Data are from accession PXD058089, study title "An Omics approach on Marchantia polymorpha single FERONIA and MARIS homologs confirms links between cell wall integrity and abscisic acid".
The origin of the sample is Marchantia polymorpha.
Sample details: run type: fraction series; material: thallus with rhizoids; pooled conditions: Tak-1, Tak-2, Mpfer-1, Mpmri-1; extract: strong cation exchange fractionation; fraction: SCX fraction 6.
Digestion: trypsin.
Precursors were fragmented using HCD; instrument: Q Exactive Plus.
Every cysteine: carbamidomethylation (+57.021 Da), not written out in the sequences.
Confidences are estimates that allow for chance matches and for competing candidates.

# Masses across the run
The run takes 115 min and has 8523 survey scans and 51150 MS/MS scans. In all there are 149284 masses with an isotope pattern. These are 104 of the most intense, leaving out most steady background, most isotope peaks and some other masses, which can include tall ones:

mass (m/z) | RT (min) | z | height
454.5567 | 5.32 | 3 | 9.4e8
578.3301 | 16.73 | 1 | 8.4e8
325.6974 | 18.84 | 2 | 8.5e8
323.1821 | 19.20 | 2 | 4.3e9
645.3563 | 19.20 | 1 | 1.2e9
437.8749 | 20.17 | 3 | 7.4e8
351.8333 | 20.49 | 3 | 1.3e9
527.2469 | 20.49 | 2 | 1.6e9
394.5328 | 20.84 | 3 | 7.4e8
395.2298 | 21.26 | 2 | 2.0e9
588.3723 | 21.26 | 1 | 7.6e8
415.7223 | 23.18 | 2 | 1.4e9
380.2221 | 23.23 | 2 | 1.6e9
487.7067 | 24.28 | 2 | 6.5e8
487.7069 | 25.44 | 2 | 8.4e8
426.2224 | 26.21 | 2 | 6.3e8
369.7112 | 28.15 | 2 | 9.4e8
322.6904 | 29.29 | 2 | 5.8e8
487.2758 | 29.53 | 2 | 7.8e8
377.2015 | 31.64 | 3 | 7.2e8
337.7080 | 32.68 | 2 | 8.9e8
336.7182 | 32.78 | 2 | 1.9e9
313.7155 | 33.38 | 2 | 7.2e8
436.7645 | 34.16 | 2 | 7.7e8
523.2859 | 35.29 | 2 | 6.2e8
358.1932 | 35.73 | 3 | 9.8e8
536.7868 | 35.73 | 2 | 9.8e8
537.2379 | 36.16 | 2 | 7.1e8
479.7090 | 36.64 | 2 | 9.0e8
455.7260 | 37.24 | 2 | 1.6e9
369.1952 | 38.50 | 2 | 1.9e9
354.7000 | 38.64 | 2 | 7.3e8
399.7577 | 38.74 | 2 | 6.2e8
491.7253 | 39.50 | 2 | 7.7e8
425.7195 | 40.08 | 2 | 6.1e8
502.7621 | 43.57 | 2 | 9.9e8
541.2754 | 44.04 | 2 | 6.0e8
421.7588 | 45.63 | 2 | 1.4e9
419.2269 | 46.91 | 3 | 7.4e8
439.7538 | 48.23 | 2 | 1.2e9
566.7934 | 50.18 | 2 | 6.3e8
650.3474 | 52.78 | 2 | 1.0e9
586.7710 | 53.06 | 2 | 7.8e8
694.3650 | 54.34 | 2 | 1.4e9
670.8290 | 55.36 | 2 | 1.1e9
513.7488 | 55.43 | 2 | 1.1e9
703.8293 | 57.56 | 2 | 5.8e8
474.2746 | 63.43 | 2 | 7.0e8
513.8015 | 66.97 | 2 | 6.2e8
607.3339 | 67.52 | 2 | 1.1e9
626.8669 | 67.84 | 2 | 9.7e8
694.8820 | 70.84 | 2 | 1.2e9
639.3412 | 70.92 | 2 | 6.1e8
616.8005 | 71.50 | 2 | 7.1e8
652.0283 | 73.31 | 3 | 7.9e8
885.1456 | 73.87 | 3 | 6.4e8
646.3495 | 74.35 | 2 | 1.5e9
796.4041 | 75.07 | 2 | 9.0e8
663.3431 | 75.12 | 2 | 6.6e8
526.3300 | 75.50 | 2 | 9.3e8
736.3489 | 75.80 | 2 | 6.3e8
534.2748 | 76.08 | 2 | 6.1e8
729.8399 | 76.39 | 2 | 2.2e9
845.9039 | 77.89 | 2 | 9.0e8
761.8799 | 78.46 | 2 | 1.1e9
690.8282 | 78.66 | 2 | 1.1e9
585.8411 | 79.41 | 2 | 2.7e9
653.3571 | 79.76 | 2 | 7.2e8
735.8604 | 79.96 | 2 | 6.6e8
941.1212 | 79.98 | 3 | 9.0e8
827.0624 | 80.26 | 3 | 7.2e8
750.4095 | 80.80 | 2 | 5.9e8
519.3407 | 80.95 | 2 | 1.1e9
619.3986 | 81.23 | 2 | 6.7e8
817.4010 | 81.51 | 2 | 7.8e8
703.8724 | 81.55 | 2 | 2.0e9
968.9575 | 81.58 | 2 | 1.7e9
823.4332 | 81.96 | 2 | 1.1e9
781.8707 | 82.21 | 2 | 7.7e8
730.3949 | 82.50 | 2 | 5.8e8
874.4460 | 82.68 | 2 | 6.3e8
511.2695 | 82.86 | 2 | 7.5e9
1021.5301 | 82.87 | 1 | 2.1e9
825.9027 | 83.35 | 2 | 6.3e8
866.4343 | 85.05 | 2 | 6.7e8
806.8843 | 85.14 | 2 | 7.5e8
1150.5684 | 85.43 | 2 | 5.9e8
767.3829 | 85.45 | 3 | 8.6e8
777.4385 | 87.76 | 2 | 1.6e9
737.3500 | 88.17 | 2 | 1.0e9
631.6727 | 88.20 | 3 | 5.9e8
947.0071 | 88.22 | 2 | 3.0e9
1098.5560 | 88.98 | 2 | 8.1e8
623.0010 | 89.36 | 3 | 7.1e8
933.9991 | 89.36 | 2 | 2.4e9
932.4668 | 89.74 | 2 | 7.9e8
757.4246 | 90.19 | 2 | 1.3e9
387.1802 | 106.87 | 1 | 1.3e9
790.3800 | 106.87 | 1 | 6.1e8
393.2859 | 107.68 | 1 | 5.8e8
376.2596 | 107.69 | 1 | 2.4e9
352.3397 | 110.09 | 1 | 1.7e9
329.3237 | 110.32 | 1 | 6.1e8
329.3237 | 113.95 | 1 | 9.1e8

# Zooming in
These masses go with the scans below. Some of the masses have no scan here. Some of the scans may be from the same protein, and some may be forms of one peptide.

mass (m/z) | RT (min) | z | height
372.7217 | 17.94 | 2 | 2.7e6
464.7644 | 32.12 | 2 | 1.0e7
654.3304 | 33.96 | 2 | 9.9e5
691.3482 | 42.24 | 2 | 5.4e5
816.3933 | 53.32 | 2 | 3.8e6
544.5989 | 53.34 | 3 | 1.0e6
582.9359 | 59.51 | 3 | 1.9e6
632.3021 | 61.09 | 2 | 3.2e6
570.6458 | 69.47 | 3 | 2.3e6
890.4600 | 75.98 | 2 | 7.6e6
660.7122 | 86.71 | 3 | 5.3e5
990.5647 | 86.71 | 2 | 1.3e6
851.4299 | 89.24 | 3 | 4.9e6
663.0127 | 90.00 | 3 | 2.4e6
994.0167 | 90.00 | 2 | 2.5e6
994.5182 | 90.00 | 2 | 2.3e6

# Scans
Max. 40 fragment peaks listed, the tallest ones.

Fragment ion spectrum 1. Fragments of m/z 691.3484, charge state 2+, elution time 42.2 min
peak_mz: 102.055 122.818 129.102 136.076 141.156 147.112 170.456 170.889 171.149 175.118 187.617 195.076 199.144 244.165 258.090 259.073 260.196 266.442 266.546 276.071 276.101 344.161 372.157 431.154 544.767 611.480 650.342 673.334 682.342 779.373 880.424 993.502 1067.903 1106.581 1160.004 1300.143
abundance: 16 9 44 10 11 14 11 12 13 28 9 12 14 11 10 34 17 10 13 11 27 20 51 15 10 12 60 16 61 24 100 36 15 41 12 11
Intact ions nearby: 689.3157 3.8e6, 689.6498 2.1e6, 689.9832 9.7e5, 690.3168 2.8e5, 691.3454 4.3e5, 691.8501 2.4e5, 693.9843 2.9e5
Hits:
- QM[+15.9949]LITNQQAYR - almost certain
Ion assignments:
- y7+, 880.424
- precursor-H2O++, 682.342
- b3-NH3+, 372.157
- y9+, 1106.581
- y8+, 993.502
- b2-NH3+, 259.073
- y1+, 175.118
- b2+, 276.101
- y6+, 779.373
- b2-H2O+, 258.090
- imm Y, 136.076

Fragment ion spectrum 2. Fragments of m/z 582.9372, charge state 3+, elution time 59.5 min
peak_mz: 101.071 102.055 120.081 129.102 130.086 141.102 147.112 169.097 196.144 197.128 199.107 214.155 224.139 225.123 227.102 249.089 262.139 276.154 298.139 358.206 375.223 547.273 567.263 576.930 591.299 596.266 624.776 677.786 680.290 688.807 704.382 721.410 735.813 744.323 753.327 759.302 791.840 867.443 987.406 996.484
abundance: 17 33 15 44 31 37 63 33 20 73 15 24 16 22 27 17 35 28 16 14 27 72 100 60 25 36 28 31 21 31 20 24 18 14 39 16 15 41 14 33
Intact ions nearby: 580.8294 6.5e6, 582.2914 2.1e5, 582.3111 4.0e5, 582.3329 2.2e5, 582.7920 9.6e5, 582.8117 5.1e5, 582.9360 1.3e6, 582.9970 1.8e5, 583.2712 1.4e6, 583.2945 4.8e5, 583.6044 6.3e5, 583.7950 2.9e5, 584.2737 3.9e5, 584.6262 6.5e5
Hits:
- QLEQDWRDDADLDK - almost certain
Ion assignments:
- y9++, 567.263
- y1+, 147.112
- precursor-H2O+++, 576.930
- y1-H2O+, 129.102
- y12++, 753.327
- b5-H2O+, 596.266
- y2+, 262.139
- imm E, 102.055
- y11++, 688.807
- b11-H2O++, 677.786
- y1-NH3+, 130.086
- y10++, 624.776
- y3+, 375.223
- a2+, 214.155
- b2-NH3+, 225.123
- y11-NH3++, 680.290
- a1+, 101.071
- b2-H2O+, 224.139
- b13-H2O++, 791.840
- y12-H2O++, 744.323

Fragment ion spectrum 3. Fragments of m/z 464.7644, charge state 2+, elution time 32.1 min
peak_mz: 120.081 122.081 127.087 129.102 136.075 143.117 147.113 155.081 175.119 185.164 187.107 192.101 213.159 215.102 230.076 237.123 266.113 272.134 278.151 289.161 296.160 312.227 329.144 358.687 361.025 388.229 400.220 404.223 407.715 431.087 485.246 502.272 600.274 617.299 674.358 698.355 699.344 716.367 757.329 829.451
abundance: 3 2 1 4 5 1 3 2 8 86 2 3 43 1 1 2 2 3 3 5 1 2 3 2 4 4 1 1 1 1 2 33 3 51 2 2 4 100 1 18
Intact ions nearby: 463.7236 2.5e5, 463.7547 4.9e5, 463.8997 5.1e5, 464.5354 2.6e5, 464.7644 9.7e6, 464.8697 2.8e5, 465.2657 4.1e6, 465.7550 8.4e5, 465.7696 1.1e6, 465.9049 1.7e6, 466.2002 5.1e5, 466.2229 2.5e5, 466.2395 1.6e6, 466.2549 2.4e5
Hits:
- VLVDNVNR - almost certain
Ion assignments:
- y6+, 716.367
- a2+, 185.164
- y5+, 617.299
- b2+, 213.159
- y4+, 502.272
- y7+, 829.451
- y1+, 175.119
- y2+, 289.161
- y6-NH3+, 699.344
- y3+, 388.229
- y2-NH3+, 272.134
- y5-NH3+, 600.274
- VDN internal, 329.144
- y4-NH3+, 485.246
- y6-H2O+, 698.355
- b3+, 312.227
- y6++, 358.687
- VD-CO internal, 187.107
- DN internal, 230.076
- VD internal, 215.102

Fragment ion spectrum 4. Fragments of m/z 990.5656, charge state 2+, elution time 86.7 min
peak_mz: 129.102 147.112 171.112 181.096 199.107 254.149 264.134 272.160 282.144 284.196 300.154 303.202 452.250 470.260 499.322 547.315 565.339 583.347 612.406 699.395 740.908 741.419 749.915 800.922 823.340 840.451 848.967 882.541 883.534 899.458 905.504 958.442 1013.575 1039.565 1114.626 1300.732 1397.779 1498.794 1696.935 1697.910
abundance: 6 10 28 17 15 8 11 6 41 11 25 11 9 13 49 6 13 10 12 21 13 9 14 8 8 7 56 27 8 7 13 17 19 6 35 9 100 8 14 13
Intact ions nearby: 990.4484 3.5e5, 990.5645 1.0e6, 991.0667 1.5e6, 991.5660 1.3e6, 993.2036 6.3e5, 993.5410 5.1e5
Hits:
- VALPTTPSVTMGGGVLPVGVK - almost certain
Ion assignments:
- y15+, 1397.779
- y18++, 848.967
- y5+, 499.322
- PTT-H2O internal, 282.144
- y12+, 1114.626
- b2+, 171.112
- y10+, 882.541
- PTT internal, 300.154
- y15++, 699.395
- y11+, 1013.575
- PT-H2O internal, 181.096
- PT internal, 199.107
- y18+, 1696.935
- y16++, 749.915
- y16-H2O++, 740.908
- y19++, 905.504
- y6+, 612.406
- y3+, 303.202
- b3+, 284.196
- b6+, 583.347
- y1+, 147.112
- y14+, 1300.732
- PVG internal, 254.149
- y18-NH3++, 840.451
- y1-H2O+, 129.102

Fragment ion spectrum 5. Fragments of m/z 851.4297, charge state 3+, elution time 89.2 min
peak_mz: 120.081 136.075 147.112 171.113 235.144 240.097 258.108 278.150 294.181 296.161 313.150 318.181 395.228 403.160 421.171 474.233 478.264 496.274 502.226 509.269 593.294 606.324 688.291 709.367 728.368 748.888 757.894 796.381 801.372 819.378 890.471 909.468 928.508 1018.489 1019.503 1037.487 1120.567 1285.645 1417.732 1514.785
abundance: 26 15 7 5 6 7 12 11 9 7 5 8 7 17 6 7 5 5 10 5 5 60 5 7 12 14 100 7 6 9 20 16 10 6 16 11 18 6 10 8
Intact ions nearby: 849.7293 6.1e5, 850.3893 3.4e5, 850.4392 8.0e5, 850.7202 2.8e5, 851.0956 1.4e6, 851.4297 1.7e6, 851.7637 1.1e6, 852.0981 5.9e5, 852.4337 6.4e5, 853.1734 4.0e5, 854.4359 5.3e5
Hits: none found

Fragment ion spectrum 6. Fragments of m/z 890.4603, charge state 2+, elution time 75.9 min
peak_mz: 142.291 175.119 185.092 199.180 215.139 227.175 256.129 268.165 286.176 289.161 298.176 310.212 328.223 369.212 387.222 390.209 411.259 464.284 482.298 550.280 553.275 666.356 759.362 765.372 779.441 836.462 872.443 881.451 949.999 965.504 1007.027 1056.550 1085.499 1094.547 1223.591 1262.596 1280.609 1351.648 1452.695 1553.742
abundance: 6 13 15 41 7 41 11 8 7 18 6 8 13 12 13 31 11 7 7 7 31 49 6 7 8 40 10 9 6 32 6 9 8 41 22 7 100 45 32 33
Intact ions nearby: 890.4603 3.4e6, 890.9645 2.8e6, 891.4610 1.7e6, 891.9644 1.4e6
Hits:
- ILTTAGEEEGILYTGGR - almost certain
Ion assignments:
- y12+, 1280.609
- y6+, 666.356
- y13+, 1351.648
- y10+, 1094.547
- a2+, 199.180
- b2+, 227.175
- y8+, 836.462
- y15+, 1553.742
- y9+, 965.504
- y14+, 1452.695
- y5+, 553.275
- y4+, 390.209
- y11+, 1223.591
- y3+, 289.161
- y1+, 175.119
- b3+, 328.223
- LTTA internal, 387.222
- b4-H2O+, 411.259
- precursor-H2O++, 881.451
- b3-H2O+, 310.212
- y7+, 779.441
- LT internal, 215.139
- b5-H2O+, 482.298
- y12-H2O+, 1262.596

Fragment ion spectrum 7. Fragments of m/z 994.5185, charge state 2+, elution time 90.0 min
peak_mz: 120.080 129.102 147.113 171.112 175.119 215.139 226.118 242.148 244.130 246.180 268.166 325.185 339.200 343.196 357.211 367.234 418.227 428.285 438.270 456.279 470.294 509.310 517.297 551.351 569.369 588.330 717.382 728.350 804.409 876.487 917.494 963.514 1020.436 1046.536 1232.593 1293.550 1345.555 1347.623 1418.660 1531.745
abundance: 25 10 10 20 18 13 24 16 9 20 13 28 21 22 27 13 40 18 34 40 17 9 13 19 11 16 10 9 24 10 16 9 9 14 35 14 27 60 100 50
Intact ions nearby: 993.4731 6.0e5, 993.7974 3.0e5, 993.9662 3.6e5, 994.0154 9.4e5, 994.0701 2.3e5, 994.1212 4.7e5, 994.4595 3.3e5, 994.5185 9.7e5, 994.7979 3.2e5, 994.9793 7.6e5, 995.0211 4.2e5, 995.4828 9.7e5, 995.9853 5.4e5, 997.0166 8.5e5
Hits:
- VAATLIADGEELSEAVGDVK at M+1 - almost certain
Ion assignments:
- y14+, 1418.660
- y13+, 1347.623
- y15+, 1531.745
- b5+, 456.279
- y4+, 418.227
- y12+, 1232.593
- b5-H2O+, 438.270
- b4-H2O+, 325.185
- AATL internal, 357.211
- y8+, 804.409
- AAT-H2O internal, 226.118
- b4+, 343.196
- b2+, 171.112
- y2+, 246.180
- b6-H2O+, 551.351
- a5+, 428.285
- b3+, 242.148
- y6+, 588.330
- y9+, 917.494
- y10+, 1046.536
- y5+, 517.297
- TL internal, 215.139
- b6+, 569.369
- y7+, 717.382
- y1-H2O+, 129.102
- y1+, 147.113
- AAT internal, 244.130

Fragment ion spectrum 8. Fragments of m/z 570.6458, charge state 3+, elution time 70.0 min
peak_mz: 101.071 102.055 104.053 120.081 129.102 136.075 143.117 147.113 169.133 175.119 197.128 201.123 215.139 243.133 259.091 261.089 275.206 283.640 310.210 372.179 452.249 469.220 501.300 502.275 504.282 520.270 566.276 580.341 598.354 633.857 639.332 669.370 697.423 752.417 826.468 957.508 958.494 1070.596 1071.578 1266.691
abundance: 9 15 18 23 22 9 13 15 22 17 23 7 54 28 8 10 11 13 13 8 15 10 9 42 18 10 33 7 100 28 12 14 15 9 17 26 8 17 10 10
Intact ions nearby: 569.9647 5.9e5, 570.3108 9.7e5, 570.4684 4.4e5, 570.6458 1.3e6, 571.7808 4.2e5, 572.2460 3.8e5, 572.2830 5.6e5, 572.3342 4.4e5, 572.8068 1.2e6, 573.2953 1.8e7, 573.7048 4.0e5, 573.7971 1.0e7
Hits:
- IEEAPVLMEVPPEKK at M+1 - almost certain
Ion assignments:
- y5+, 598.354
- a2+, 215.139
- b2+, 243.133
- y11++, 633.857
- y8+, 957.508
- PV internal, 197.128
- PV-CO internal, 169.133
- y1-H2O+, 129.102
- imm M, 104.053
- y9+, 1070.596
- y7+, 826.468
- imm E, 102.055
- PPEK internal, 452.249
- y1+, 147.113
- y6+, 697.423
- y12++, 669.370
- PVL internal, 310.210
- b6+, 639.332
- y2+, 275.206
- ME internal, 261.089
- y11+, 1266.691
- y4+, 501.300
- b7+, 752.417
- b3+, 372.179
- EE internal, 259.091
- y5-H2O+, 580.341

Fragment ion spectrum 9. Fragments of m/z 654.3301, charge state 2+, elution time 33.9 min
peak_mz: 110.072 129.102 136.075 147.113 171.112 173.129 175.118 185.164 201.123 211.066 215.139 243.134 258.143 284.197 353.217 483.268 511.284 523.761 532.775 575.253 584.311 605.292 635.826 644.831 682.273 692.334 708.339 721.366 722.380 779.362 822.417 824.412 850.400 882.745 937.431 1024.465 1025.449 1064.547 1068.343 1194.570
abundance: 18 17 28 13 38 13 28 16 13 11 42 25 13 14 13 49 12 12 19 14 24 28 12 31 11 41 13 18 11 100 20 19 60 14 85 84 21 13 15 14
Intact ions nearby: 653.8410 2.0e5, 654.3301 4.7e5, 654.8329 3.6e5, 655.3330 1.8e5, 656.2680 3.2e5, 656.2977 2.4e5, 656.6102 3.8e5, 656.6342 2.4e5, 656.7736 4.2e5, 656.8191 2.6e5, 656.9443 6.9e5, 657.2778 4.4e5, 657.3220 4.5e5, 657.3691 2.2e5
Hits:
- LGLSSASSSNAASR - almost certain
Ion assignments:
- y8+, 779.362
- y10+, 937.431
- y11+, 1024.465
- y9+, 850.400
- y7+, 692.334
- b2+, 171.112
- y1+, 175.118
- b3+, 284.197
- y13+, 1194.570
- GLS internal, 258.143
- LS internal, 201.123
- LS-CO internal, 173.129
- b4-H2O+, 353.217
- b6-H2O+, 511.284

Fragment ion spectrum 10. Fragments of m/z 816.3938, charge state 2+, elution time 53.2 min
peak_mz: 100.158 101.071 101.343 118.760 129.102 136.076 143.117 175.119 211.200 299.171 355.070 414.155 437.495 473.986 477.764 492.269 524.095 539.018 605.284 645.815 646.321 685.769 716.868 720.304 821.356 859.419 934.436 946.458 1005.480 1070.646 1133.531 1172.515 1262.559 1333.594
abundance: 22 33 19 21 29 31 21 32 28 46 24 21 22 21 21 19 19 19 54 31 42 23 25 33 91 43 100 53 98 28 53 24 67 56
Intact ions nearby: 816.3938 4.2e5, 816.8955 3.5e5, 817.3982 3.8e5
Hits:
- IGQAEQALTDAQACR - almost certain
Ion assignments:
- y8+, 934.436
- y9+, 1005.480
- y7+, 821.356
- y11+, 1262.559
- y12+, 1333.594
- y5+, 605.284
- y10+, 1133.531
- b3+, 299.171
- y6+, 720.304
- imm Q, 101.071
- y1+, 175.119
- a2+, 143.117

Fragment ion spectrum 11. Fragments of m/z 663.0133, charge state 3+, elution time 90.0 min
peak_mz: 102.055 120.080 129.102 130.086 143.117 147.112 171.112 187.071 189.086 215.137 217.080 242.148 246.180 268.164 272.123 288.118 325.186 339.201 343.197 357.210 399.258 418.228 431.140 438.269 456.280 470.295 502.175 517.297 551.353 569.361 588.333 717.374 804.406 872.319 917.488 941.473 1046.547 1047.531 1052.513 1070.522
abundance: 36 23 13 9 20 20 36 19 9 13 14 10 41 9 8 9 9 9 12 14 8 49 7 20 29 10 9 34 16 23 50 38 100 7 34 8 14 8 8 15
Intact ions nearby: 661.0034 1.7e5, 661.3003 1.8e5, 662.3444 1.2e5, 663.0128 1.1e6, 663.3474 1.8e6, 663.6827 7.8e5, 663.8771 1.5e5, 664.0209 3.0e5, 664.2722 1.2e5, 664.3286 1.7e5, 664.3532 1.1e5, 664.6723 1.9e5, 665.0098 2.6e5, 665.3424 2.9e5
Hits:
- VAATLIADGEELSEAVGDVK - almost certain
Ion assignments:
- y8+, 804.406
- y6+, 588.333
- y4+, 418.228
- y2+, 246.180
- y7+, 717.374
- b2+, 171.112
- imm E, 102.055
- y9+, 917.488
- y5+, 517.297
- b5+, 456.280
- b6+, 569.361
- y1+, 147.112
- a2+, 143.117
- b5-H2O+, 438.269
- AD internal, 187.071
- b6-H2O+, 551.353
- b11+, 1070.522
- SE internal, 217.080
- AATL internal, 357.210
- TL internal, 215.137
- y1-H2O+, 129.102
- b4+, 343.197
- b3+, 242.148
- SEA internal, 288.118
- y1-NH3+, 130.086
- b4-H2O+, 325.186
- SE-CO internal, 189.086
- VGD internal, 272.123
- b11-H2O+, 1052.513
- ATLI internal, 399.258
- DGEE internal, 431.140

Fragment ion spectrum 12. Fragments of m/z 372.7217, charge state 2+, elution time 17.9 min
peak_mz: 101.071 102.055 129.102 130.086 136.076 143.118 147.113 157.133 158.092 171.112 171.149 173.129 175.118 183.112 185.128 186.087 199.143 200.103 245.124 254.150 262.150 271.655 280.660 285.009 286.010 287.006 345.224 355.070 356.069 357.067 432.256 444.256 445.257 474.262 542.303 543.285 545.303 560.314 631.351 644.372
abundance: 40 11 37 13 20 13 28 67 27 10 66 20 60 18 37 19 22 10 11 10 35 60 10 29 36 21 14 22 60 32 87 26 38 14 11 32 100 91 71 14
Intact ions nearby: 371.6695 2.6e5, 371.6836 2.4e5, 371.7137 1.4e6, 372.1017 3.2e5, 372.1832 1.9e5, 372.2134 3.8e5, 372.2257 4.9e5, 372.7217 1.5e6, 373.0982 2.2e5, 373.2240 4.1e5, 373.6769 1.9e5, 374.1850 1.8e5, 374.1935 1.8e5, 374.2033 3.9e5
Hits:
- LAQGISR - highly likely
Ion assignments:
- y5+, 560.314
- y4+, 432.256
- y6+, 631.351
- a2+, 157.133
- y5-H2O++, 271.655
- y1+, 175.118
- imm Q, 101.071
- b2+, 185.128
- y2+, 262.150
- y5-NH3+, 543.285
- y1-NH3+, 158.092
- QG internal, 186.087
- GI-CO internal, 143.118
- y5-H2O+, 542.303
- y2-NH3+, 245.124
- y5++, 280.660
- AQ internal, 200.103
- GI internal, 171.112

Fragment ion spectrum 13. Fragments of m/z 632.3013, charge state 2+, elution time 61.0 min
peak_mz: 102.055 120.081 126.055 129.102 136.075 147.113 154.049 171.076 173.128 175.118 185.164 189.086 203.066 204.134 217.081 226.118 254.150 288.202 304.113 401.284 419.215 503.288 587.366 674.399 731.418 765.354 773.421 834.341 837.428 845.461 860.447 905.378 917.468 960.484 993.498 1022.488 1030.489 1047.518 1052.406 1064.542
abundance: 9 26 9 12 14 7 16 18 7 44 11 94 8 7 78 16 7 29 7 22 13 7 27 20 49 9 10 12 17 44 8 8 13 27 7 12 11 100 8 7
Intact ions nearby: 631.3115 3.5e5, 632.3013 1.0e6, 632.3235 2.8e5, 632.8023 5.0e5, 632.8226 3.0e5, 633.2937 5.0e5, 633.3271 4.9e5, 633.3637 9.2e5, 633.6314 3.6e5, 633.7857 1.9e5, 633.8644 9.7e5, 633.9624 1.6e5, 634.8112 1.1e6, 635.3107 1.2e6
Hits:
- SESDNGSWIIR - almost certain
Ion assignments:
- y9+, 1047.518
- a2+, 189.086
- b2+, 217.081
- y6+, 731.418
- y7+, 845.461
- y1+, 175.118
- y2+, 288.202
- y8+, 960.484
- y4+, 587.366
- y3+, 401.284
- y5+, 674.399
- y9-NH3+, 1030.489
- imm E, 102.055
- SD internal, 203.066
- b3+, 304.113

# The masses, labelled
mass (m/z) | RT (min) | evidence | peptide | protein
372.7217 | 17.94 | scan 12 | LAQGISR | Uncharacterized protein (A0A176W0G4)
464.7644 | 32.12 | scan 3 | VLVDNVNR | Uncharacterized protein (A0A176VIP1)
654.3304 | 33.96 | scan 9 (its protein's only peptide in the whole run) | LGLSSASSSNAASR | RCC1-like domain-containing protein (A0A176W832) (rests on one peptide)
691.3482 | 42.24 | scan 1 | QM[+15.9949]LITNQQAYR | Uncharacterized protein (A0A176W0G4)
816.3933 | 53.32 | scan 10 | IGQAEQALTDAQACR | Serine/threonine-protein kinase BSK1-like TPR repeats domain-containing protein (A0A2R6X9G3)
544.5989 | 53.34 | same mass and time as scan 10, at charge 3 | IGQAEQALTDAQACR | Serine/threonine-protein kinase BSK1-like TPR repeats domain-containing protein (A0A2R6X9G3)
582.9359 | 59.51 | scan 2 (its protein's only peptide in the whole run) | QLEQDWRDDADLDK | BTB domain-containing protein (A0A176VRU3) (rests on one peptide)
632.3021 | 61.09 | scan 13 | SESDNGSWIIR | Uncharacterized protein (A0A176VIP1)
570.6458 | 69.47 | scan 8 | IEEAPVLMEVPPEKK at M+1 | Serine/threonine-protein kinase BSK1-like TPR repeats domain-containing protein (A0A2R6X9G3)
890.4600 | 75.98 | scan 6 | ILTTAGEEEGILYTGGR | Uncharacterized protein (A0A176VIP1)
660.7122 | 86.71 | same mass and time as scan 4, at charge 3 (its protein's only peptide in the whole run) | VALPTTPSVTMGGGVLPVGVK | Myb/SANT-like DNA-binding domain-containing protein (A0A176W032) (rests on one peptide)
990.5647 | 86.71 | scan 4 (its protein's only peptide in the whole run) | VALPTTPSVTMGGGVLPVGVK | Myb/SANT-like DNA-binding domain-containing protein (A0A176W032) (rests on one peptide)
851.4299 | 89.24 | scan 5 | not assigned | -
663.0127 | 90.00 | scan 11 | VAATLIADGEELSEAVGDVK | Serine/threonine-protein kinase BSK1-like TPR repeats domain-containing protein (A0A2R6X9G3)
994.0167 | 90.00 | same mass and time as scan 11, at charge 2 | VAATLIADGEELSEAVGDVK | Serine/threonine-protein kinase BSK1-like TPR repeats domain-containing protein (A0A2R6X9G3)
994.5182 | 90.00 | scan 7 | VAATLIADGEELSEAVGDVK at M+1 | Serine/threonine-protein kinase BSK1-like TPR repeats domain-containing protein (A0A2R6X9G3)

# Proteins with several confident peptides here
- Scans 1 and 12: 2 peptides of Uncharacterized protein (AXG93_1712s1710, A0A176W0G4). These scans cover residues 308-314 and 396-406 of its 518 residues.
- Scans 3, 6 and 13: 3 peptides of Uncharacterized protein (AXG93_1748s1240, A0A176VIP1). These scans cover residues 24-31, 58-68 and 73-89 of its 198 residues.
- Scans 7, 8, 10 and 11: 3 peptides of Serine/threonine-protein kinase BSK1-like TPR repeats domain-containing protein (MARPO_0028s0042, A0A2R6X9G3). These scans cover residues 36-55, 323-337 and 387-401 of its 462 residues.